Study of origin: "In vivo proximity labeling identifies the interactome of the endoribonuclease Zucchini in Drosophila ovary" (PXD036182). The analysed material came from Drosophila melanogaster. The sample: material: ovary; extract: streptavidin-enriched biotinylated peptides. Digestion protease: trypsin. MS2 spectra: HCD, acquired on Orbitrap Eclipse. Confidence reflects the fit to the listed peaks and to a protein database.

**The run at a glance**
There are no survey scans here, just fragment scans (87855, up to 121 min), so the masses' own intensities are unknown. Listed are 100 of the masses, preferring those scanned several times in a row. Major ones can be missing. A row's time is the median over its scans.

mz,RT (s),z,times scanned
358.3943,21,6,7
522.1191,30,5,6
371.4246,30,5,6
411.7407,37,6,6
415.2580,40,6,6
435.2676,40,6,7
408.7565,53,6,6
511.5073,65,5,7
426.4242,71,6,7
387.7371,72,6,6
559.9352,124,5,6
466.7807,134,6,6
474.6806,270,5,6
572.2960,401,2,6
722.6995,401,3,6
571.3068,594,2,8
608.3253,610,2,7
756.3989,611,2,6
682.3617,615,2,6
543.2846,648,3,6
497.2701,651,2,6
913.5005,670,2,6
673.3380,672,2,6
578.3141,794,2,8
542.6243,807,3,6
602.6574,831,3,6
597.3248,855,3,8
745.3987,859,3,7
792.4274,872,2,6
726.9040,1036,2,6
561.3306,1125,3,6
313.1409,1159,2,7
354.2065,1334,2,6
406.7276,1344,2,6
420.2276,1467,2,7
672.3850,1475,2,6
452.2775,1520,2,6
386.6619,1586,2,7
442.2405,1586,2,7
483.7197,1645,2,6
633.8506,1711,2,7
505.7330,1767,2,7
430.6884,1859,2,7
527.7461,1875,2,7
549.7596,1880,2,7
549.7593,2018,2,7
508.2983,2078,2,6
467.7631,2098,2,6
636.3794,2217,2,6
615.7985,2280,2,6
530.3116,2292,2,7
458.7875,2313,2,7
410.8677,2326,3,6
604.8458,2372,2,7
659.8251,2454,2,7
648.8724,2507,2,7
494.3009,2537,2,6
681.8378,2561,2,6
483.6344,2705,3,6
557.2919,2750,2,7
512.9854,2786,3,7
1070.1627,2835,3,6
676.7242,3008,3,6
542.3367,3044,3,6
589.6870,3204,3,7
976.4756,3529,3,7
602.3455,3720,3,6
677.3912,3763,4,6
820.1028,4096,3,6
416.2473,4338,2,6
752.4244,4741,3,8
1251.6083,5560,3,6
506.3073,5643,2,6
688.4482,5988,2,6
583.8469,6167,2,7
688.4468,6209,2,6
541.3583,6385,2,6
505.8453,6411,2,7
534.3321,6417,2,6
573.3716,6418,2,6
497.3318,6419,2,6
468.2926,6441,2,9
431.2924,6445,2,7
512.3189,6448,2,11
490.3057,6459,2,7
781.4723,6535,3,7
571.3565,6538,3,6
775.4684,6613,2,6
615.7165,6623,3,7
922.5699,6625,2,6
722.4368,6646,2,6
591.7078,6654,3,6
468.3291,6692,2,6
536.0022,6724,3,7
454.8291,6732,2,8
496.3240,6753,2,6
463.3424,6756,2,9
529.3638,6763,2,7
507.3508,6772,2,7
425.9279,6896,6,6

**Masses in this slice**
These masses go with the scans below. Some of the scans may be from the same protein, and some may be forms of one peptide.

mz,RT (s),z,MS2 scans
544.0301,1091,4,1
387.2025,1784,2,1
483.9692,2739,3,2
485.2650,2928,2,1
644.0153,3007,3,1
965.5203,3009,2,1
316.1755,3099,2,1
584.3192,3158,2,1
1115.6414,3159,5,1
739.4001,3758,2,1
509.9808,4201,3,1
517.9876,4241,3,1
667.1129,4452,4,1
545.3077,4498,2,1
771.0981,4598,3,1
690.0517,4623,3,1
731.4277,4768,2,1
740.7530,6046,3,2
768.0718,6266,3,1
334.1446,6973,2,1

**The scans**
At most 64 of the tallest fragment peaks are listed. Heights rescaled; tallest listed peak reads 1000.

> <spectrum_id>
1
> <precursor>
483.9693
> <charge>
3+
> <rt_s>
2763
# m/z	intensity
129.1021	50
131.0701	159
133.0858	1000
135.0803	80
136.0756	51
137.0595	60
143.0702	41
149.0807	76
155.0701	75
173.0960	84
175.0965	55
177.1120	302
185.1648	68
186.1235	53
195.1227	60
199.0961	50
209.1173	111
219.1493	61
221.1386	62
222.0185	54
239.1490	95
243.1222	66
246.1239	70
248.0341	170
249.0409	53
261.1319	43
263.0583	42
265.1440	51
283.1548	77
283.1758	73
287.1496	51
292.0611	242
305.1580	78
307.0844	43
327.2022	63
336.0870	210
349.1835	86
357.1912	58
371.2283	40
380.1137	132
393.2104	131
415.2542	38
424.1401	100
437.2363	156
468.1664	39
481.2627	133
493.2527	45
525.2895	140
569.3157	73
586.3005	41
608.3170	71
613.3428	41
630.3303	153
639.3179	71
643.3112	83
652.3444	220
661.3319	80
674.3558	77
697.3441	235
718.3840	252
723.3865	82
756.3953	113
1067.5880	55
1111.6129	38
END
Best match: unidentified

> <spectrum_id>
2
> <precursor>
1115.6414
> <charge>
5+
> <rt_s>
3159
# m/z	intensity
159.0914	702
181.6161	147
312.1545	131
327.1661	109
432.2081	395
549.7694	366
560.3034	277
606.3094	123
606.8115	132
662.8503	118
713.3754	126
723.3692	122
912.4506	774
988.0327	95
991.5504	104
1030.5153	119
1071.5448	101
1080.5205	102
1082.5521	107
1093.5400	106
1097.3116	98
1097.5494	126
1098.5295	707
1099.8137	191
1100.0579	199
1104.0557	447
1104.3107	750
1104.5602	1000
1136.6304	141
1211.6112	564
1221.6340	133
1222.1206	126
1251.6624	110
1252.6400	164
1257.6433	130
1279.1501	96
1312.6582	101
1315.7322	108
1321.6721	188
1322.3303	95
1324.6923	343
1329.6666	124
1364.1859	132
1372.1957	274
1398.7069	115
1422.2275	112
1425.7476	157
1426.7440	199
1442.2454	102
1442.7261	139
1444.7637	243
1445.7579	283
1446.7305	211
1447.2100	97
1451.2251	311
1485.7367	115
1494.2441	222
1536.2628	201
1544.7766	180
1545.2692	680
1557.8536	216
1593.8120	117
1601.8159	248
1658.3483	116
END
Best match: unidentified

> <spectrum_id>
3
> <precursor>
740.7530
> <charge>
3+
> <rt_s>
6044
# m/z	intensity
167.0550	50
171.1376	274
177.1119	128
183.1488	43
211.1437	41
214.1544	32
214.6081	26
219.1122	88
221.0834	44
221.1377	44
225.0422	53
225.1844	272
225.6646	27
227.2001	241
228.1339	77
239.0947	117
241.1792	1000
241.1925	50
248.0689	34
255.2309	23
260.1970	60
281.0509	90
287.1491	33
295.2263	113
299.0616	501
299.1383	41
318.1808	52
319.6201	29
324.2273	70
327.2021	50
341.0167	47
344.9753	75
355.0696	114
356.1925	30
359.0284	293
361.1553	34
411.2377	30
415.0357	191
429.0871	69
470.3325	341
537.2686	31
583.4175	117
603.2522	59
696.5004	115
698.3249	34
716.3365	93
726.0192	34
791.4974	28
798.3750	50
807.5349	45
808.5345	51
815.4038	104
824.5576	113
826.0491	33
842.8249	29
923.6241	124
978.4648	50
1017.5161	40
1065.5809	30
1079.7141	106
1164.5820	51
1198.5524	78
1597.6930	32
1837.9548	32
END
Best match: SC[Carbamidomethyl]IQNLVYYGVVQLLPILK (99%)
Peak labels:
248.0689 b2+
260.1970 y2+
324.2273 int LLP
327.2021 int NLV
356.1925 int IQN
361.1553 b3+
470.3325 y4+
583.4175 y5+
603.2522 b5+
696.5004 y6+
698.3249 b6-H2O+
716.3365 b6+
798.3750 b7-NH3+
807.5349 y7-NH3+
815.4038 b7+
824.5576 y7+
923.6241 y8+
978.4648 b8+
1079.7141 y10+
1198.5524 b10+

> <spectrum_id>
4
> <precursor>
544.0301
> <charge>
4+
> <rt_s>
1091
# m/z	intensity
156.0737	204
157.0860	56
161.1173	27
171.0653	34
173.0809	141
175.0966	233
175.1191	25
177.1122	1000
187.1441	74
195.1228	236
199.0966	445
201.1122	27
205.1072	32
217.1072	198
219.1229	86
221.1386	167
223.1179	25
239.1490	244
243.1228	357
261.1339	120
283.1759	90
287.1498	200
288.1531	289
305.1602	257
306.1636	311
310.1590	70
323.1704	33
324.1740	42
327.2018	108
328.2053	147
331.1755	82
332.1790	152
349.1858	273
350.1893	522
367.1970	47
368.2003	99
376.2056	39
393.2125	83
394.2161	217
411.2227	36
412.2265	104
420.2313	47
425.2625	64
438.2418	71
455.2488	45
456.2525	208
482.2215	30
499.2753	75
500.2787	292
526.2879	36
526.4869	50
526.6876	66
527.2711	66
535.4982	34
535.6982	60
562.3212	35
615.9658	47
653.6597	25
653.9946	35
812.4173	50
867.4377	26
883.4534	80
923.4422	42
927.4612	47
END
Best match: LTIK[Biotin]DEHNIASYHHIR (35%)
Peak labels:
175.1191 y1+
187.1441 a2+
425.2625 y3+
562.3212 y4+
615.9658 y13+++
653.6597 y14+++
653.9946 y14+++ isotope
812.4173 y6+
883.4534 y7+
923.4422 y13++

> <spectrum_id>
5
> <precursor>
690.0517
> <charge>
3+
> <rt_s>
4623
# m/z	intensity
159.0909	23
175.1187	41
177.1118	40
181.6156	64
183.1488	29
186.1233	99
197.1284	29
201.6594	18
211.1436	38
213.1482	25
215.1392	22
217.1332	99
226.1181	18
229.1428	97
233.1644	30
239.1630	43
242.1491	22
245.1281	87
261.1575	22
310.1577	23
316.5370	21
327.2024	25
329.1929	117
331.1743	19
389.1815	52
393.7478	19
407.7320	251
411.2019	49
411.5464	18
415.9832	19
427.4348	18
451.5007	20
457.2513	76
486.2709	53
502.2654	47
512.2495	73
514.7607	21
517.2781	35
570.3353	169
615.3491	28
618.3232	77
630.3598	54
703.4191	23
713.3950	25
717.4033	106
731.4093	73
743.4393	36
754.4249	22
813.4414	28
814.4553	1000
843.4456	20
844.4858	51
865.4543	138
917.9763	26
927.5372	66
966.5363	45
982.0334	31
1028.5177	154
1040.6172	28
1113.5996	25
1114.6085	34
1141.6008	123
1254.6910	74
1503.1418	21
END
Best match: [Gln->pyro-Glu]-QWITKPQYLLPFLQPGR (99%)
Peak labels:
159.0909 imm W
175.1187 y1+
183.1488 int LP-CO
197.1284 int IT-H2O
211.1436 int LP
215.1392 int IT
217.1332 int PF-CO
226.1181 int PQ
233.1644 int FL-CO
242.1491 int LQ
245.1281 int PF
261.1575 int FL
327.2024 int TKP
329.1929 y3+
389.1815 int PQY
407.7320 y7++
411.2019 b3+
457.2513 y4+
486.2709 int PFLQ
502.2654 int PQYL
512.2495 b4+
514.7607 b8++
517.2781 int KPQY
570.3353 y5+
615.3491 int PQYLL
717.4033 y6+
814.4553 y7+
865.4543 b7+
927.5372 y8+
1028.5177 b8+
1040.6172 y9+
1113.5996 a9+
1114.6085 a9+ isotope
1141.6008 b9+
1254.6910 b10+

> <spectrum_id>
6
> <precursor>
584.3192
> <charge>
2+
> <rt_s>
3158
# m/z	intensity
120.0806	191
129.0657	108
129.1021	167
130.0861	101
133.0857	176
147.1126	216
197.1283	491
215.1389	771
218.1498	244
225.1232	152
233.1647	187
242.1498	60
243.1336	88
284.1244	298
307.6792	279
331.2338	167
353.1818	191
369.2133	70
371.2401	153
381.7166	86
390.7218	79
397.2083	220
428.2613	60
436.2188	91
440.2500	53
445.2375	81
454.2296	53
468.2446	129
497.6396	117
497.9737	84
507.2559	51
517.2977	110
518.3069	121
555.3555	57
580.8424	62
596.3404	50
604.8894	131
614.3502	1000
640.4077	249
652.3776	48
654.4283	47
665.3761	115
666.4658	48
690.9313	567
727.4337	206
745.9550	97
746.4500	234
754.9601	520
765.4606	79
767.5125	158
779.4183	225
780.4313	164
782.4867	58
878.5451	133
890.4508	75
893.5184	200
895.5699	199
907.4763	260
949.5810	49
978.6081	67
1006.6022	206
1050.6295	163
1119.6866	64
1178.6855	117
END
Best match: FLQNFFPVR (90%)
Peak labels:
120.0806 imm F
233.1647 a2+
371.2401 y3+
518.3069 y4+
665.3761 y5+
779.4183 y6+
890.4508 y7-NH3+
907.4763 y7+

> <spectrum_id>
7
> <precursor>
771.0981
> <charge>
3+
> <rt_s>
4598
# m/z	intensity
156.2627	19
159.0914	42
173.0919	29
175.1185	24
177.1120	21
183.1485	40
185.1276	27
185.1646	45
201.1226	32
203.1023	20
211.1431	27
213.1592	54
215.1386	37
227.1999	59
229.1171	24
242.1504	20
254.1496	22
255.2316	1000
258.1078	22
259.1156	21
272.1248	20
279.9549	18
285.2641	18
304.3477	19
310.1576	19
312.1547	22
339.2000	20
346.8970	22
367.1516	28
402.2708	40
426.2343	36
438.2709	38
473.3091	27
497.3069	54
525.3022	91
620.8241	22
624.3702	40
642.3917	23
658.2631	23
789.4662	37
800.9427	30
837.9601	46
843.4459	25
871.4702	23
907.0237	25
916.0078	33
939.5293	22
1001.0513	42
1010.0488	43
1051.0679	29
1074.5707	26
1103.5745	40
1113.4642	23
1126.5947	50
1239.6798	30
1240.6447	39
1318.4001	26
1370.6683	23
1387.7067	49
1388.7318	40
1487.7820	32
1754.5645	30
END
Best match: LPTTSIVIVFHNEAWTTLLR (90%)
Peak labels:
159.0914 imm W
175.1185 y1+
183.1485 a2+
211.1431 b2+
620.8241 y10++
789.4662 y6+
1051.0679 y18++
1103.5745 y9+
1240.6447 y10+
1370.6683 y11-NH3+
1387.7067 y11+

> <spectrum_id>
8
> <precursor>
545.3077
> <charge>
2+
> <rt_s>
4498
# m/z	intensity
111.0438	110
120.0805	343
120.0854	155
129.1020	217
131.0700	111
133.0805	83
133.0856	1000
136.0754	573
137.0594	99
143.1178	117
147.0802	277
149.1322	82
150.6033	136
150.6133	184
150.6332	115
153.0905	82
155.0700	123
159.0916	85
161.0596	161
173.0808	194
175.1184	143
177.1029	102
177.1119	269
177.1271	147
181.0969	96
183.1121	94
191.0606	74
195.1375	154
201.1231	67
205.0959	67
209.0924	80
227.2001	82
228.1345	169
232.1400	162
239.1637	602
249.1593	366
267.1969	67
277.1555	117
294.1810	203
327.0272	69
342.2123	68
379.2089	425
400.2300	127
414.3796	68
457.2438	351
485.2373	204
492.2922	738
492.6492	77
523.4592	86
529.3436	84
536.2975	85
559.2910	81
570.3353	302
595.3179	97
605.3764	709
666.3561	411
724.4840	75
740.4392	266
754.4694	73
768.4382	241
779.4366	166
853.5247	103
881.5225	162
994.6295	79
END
Best match: [Gln->pyro-Glu]-QPLYIIFGR (99%)
Peak labels:
120.0805 imm F
136.0754 imm Y
175.1184 y1+
181.0969 a2+
209.0924 b2+
232.1400 y2+
294.1810 a3+
379.2089 y3+
457.2438 a4+
485.2373 b4+
492.2922 y4+
536.2975 parent-H2O++
605.3764 y5+
768.4382 y6+
881.5225 y7+

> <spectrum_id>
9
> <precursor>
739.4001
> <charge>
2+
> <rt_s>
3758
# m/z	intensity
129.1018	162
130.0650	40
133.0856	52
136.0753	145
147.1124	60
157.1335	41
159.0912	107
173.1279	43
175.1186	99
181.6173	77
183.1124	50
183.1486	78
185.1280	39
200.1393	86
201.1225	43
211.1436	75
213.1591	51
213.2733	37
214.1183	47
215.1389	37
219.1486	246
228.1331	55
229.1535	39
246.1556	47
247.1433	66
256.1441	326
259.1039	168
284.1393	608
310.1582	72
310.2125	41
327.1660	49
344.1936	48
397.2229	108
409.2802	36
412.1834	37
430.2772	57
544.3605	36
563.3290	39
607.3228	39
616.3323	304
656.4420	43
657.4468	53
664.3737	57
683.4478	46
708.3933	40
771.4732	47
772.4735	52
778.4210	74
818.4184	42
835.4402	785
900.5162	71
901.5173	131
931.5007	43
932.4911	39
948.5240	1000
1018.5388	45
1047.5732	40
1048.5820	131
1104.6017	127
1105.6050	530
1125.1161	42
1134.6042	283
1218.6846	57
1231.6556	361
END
Best match: FVPWLGNTLQFR (99%)
Peak labels:
159.0912 imm W
175.1186 y1+
215.1389 int TL
219.1486 a2+
247.1433 b2+
256.1441 int PW-CO
284.1393 int PW
344.1936 b3+
397.2229 int PWL
563.3290 y4+
607.3228 y10-H2O++
616.3323 y10++
664.3737 y5+
778.4210 y6+
818.4184 y7-NH3+
835.4402 y7+
931.5007 y8-NH3+
948.5240 y8+
1134.6042 y9+
1231.6556 y10+

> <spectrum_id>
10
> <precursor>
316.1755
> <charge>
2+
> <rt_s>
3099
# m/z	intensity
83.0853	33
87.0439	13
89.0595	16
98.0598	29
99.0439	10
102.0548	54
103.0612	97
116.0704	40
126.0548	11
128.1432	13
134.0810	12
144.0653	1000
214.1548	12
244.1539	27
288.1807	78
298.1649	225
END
Best match: unassigned

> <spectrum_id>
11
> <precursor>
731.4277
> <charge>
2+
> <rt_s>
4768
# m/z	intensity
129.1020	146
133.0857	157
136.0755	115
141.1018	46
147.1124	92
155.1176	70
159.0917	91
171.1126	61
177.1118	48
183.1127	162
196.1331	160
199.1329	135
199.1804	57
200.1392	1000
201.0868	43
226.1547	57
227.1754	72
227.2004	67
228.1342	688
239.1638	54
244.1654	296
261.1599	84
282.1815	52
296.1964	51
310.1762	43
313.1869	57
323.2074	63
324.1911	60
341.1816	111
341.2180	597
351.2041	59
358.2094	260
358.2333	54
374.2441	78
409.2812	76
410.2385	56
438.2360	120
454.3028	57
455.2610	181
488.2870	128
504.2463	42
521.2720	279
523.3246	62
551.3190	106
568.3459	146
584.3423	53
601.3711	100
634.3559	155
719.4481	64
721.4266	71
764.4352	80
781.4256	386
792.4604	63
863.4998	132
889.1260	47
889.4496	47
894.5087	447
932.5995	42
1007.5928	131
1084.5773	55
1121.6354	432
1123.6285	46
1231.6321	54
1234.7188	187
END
Best match: NLLNILFIYNPK (99%)
Peak labels:
129.1020 y1-H2O+
136.0755 imm Y
147.1124 y1+
199.1804 int LL-CO
200.1392 a2+
226.1547 y2-H2O+
227.1754 int LL
228.1342 b2+
244.1654 y2+
261.1599 int LF
323.2074 b3-H2O+
324.1911 b3-NH3+
341.1816 y3-NH3+
341.2180 b3+
358.2094 y3+
374.2441 int ILF
438.2360 b4-NH3+
454.3028 int LLNI
455.2610 b4+
488.2870 int NILF
504.2463 y4-NH3+
521.2720 y4+
551.3190 b5-NH3+
568.3459 b5+
634.3559 y5+
781.4256 y6+
894.5087 y7+
1007.5928 y8+
1121.6354 y9+
1234.7188 y10+

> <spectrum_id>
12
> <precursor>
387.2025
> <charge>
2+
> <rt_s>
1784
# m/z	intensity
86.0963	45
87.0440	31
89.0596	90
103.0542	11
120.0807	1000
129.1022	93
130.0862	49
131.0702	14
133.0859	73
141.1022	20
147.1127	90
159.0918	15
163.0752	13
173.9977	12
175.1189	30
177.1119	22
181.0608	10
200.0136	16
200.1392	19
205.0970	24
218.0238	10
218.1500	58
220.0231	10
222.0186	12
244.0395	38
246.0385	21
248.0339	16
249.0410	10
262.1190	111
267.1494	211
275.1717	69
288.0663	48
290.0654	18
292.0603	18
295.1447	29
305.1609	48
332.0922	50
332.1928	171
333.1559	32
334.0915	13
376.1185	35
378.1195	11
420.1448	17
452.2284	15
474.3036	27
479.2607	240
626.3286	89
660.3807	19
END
Best match: FFFGGAK (99%)
Peak labels:
120.0807 imm F
129.1022 y1-H2O+
130.0862 y1-NH3+
147.1127 y1+
200.1392 y2-H2O+
205.0970 int FG
218.1500 y2+
262.1190 int FGG
267.1494 a2+
275.1717 y3+
295.1447 b2+
332.1928 y4+
333.1559 int FGGA
479.2607 y5+
626.3286 y6+

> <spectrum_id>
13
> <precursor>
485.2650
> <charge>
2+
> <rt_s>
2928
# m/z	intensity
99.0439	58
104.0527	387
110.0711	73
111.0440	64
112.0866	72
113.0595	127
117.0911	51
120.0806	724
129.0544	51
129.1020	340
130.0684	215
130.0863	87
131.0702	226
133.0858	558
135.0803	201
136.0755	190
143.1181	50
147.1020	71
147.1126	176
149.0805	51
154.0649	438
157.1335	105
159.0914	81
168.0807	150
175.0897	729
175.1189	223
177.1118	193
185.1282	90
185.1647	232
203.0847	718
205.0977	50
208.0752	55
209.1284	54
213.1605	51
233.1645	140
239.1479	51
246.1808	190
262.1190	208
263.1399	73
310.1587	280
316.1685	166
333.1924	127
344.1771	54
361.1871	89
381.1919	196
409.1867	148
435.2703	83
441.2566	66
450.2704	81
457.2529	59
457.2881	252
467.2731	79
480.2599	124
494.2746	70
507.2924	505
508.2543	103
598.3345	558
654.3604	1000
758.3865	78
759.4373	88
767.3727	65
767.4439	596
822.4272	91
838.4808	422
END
Best match: MAIFGGFVK (99%)
Peak labels:
104.0527 imm M
120.0806 imm F
129.1020 y1-H2O+
130.0863 y1-NH3+
147.1126 y1+
157.1335 int AI-CO
175.0897 a2+
185.1282 int AI
203.0847 b2+
205.0977 int FG
246.1808 y2+
262.1190 int FGG
316.1685 b3+
361.1871 int GGFV
409.1867 int FGGF
450.2704 y4+
507.2924 y5+
654.3604 y6+
767.4439 y7+
838.4808 y8+

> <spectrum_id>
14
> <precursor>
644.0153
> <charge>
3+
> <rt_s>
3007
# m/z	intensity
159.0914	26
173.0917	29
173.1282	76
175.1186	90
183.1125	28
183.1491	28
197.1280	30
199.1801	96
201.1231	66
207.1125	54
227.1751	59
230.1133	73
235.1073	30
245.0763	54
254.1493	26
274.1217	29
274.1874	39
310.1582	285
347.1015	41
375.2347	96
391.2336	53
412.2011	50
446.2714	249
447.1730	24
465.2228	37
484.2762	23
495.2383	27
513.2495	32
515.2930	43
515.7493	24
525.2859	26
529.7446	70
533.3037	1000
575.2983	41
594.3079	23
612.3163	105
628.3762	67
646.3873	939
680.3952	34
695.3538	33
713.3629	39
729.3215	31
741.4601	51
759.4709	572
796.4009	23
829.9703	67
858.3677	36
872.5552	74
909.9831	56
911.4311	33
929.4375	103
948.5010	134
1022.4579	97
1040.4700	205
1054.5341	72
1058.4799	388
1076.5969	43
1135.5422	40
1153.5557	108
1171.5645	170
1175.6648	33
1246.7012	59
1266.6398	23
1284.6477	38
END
Best match: SLGK[Biotin]TTDEILLSATVR (70%)
Peak labels:
173.0917 int AT
173.1282 a2+
175.1186 y1+
183.1125 b2-H2O+
199.1801 int IL-CO
201.1231 b2+
227.1751 int IL
245.0763 int DE
274.1874 y2+
375.2347 y3+
412.2011 int GK[Biotin]
446.2714 y4+
447.1730 int TTDE
465.2228 b7++
495.2383 int GK[Biotin]T-H2O
513.2495 int GK[Biotin]T
515.2930 y5-H2O+
525.2859 int LGK[Biotin]
529.7446 b8++
533.3037 y5+
594.3079 b4-H2O+
612.3163 b4+
628.3762 y6-H2O+
646.3873 y6+
695.3538 b5-H2O+
713.3629 b5+
741.4601 y7-H2O+
759.4709 y7+
796.4009 b6-H2O+
872.5552 y8+
911.4311 b7-H2O+
929.4375 b7+
1040.4700 b8-H2O+
1058.4799 b8+
1153.5557 b9-H2O+
1171.5645 b9+
1266.6398 b10-H2O+
1284.6477 b10+

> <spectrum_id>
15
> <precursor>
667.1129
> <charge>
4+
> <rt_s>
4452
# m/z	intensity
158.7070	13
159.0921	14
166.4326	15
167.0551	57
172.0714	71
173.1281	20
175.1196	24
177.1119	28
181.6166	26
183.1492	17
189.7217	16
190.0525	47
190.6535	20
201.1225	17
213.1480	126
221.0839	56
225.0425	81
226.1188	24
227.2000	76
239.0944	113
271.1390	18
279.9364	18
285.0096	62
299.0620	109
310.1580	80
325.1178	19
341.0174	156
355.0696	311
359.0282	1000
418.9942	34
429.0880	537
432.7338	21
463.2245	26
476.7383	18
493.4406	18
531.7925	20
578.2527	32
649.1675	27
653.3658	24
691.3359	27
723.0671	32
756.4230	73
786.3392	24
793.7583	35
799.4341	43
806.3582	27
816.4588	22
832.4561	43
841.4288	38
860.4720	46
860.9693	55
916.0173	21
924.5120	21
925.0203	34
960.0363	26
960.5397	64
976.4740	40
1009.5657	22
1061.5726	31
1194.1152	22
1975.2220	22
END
Best match: GNVETFVAKTAEIFERIKNLETR (90%)
Peak labels:
172.0714 b2+
175.1196 y1+
271.1390 b3+
653.3658 y10++
860.4720 y14++
860.9693 y14++ isotope
924.5120 y15++
925.0203 y15++ isotope
960.0363 y16++
1009.5657 y17++

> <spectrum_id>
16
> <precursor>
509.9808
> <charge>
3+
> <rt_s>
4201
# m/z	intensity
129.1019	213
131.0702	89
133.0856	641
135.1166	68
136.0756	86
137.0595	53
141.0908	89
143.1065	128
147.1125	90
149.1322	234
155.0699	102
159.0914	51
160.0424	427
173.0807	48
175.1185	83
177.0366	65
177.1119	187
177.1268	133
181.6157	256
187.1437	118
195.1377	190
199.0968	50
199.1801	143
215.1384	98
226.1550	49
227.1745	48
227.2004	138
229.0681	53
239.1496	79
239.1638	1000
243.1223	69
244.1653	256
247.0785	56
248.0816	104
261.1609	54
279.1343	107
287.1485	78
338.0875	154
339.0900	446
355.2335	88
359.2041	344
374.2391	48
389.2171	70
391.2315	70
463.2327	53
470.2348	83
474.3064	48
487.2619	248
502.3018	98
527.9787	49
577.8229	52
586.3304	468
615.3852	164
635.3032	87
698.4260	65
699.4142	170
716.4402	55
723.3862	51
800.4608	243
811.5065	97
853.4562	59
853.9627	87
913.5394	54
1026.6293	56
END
Best match: LIQFLITIVQPSR (99%)
Peak labels:
175.1185 y1+
199.1801 a2+
227.1745 b2+
355.2335 b3+
359.2041 y3+
389.2171 int IQF
470.2348 y4-NH3+
474.3064 a4+
487.2619 y4+
502.3018 b4+
586.3304 y5+
615.3852 b5+
699.4142 y6+
800.4608 y7+
811.5065 b7-H2O+
913.5394 y8+
1026.6293 y9+

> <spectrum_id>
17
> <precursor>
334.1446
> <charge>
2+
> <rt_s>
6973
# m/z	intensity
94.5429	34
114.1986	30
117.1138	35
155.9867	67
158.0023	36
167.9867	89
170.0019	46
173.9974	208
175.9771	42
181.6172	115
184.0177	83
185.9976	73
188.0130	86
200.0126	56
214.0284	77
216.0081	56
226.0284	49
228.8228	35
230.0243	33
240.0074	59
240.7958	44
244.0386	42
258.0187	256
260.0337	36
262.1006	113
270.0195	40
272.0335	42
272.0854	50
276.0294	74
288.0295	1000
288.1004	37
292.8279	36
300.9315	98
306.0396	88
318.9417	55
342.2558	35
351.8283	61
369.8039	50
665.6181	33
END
Best match: none found

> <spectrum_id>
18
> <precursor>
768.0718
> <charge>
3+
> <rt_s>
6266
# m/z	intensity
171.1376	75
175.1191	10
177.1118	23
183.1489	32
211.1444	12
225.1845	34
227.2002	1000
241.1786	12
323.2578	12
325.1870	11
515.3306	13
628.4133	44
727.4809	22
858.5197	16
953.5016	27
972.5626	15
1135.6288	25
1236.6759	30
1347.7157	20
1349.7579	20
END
Best match: ADPINSAFHLTYNMVLNLLR (99%)
Peak labels:
175.1191 y1+
515.3306 y4+
628.4133 y5+
727.4809 y6+
858.5197 y7+
953.5016 y16++
972.5626 y8+
1135.6288 y9+
1236.6759 y10+
1349.7579 y11+

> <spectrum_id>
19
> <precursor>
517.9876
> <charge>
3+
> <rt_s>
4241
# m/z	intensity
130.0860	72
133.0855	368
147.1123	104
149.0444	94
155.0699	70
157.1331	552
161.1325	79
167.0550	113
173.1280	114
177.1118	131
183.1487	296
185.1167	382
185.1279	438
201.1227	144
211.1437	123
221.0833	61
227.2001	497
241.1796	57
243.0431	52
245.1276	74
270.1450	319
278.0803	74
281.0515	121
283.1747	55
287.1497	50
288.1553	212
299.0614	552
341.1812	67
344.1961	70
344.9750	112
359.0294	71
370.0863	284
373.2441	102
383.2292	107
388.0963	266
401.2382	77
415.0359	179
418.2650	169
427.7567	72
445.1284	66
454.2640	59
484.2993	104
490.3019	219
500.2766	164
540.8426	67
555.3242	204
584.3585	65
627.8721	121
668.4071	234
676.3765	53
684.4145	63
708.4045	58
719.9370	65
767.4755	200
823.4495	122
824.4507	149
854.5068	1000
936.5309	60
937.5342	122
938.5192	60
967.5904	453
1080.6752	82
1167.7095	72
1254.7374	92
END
Best match: LAISSLISVLHTGLK (99%)
Peak labels:
130.0860 y1-NH3+
147.1123 y1+
157.1331 a2+
185.1279 b2+
201.1227 y4-NH3++
270.1450 int ISS-H2O
288.1553 int ISS
401.2382 y4-NH3+
418.2650 y4+
427.7567 y8++
454.2640 b5-H2O+
484.2993 y9++
540.8426 y10++
555.3242 y5+
584.3585 y11++
627.8721 y12++
668.4071 y6+
684.4145 y13++
719.9370 y14++
767.4755 y7+
854.5068 y8+
967.5904 y9+
1080.6752 y10+
1167.7095 y11+
1254.7374 y12+

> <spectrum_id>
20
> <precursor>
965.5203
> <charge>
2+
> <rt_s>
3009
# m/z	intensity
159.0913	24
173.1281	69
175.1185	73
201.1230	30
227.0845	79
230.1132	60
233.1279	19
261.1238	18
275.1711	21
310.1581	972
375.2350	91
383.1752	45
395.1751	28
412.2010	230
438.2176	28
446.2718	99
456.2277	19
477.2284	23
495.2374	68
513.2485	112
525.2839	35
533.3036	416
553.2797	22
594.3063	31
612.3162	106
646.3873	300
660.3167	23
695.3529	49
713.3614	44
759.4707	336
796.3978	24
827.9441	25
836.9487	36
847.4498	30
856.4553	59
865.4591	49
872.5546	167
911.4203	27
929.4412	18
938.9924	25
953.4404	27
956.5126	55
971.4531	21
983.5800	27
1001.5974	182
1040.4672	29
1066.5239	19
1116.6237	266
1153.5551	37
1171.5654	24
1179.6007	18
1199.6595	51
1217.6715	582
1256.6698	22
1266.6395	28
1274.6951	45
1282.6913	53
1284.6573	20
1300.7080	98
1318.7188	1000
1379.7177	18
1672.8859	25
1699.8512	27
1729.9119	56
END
Best match: SLGK[Biotin]TTDEILLSATVR (90%)
Peak labels:
173.1281 a2+
175.1185 y1+
201.1230 b2+
375.2350 y3+
412.2010 int GK[Biotin]
438.2176 int K[Biotin]T-H2O
446.2718 y4+
456.2277 int K[Biotin]T
495.2374 int GK[Biotin]T-H2O
513.2485 int GK[Biotin]T
525.2839 int LGK[Biotin]
533.3036 y5+
594.3063 b4-H2O+
612.3162 b4+
646.3873 y6+
695.3529 b5-H2O+
713.3614 b5+
759.4707 y7+
796.3978 b6-H2O+
827.9441 y13-H2O++
836.9487 y13++
856.4553 y14-H2O++
865.4591 y14++
872.5546 y8+
911.4203 b7-H2O+
929.4412 b7+
956.5126 parent-H2O++
983.5800 y9-H2O+
1001.5974 y9+
1040.4672 b8-H2O+
1116.6237 y10+
1153.5551 b9-H2O+
1171.5654 b9+
1199.6595 y11-H2O+
1217.6715 y11+
1266.6395 b10-H2O+
1284.6573 b10+
1300.7080 y12-H2O+
1318.7188 y12+
1379.7177 b11-H2O+
1672.8859 y13+
1729.9119 y14+

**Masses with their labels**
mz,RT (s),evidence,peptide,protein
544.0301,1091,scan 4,LTIK[Biotin]DEHNIASYHHIR (only a guess),"Mtr4, if the peptide is right"
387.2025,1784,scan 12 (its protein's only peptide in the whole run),FFFGGAK,Cyt-b5 (rests on one peptide)
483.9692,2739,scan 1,not assigned,-
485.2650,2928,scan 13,MAIFGGFVK,Snx6
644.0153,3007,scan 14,SLGK[Biotin]TTDEILLSATVR (uncertain),"Snx6, if the peptide is right"
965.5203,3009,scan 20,SLGK[Biotin]TTDEILLSATVR,Snx6
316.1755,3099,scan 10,not assigned,-
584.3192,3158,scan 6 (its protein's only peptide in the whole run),FLQNFFPVR,CG9338 (rests on one peptide)
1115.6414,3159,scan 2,not assigned,-
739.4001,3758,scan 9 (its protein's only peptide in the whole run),FVPWLGNTLQFR,Cyp305a1 (rests on one peptide)
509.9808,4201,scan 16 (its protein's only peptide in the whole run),LIQFLITIVQPSR,Hsf (rests on one peptide)
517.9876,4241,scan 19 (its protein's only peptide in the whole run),LAISSLISVLHTGLK,mon2 (rests on one peptide)
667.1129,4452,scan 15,GNVETFVAKTAEIFERIKNLETR,Snx6
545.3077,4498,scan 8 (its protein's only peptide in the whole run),[Gln->pyro-Glu]-QPLYIIFGR,fs(1)M3 (rests on one peptide)
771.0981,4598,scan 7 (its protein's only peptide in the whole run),LPTTSIVIVFHNEAWTTLLR,Pgant5 (rests on one peptide)
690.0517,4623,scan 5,[Gln->pyro-Glu]-QWITKPQYLLPFLQPGR,Mtr4
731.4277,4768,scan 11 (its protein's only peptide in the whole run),NLLNILFIYNPK,cdc2rk-RA (rests on one peptide)
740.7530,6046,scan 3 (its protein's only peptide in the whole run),SC[Carbamidomethyl]IQNLVYYGVVQLLPILK,Nprl2 (rests on one peptide)
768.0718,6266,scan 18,ADPINSAFHLTYNMVLNLLR,Mtr4
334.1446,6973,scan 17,not assigned,-

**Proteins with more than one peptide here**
- Scans 5 and 18: 2 peptides of RNA helicase (Mtr4, Q9Y134). These scans cover residues 572-591 and 658-674 of its 1055 residues. Scan 4 may belong here too.
- Scans 13, 15 and 20: 3 peptides of Sorting nexin 6, isoform B (Snx6, M9NDI3). These scans cover residues 223-247 and 304-326 of its 455 residues. Scan 14 may belong here too.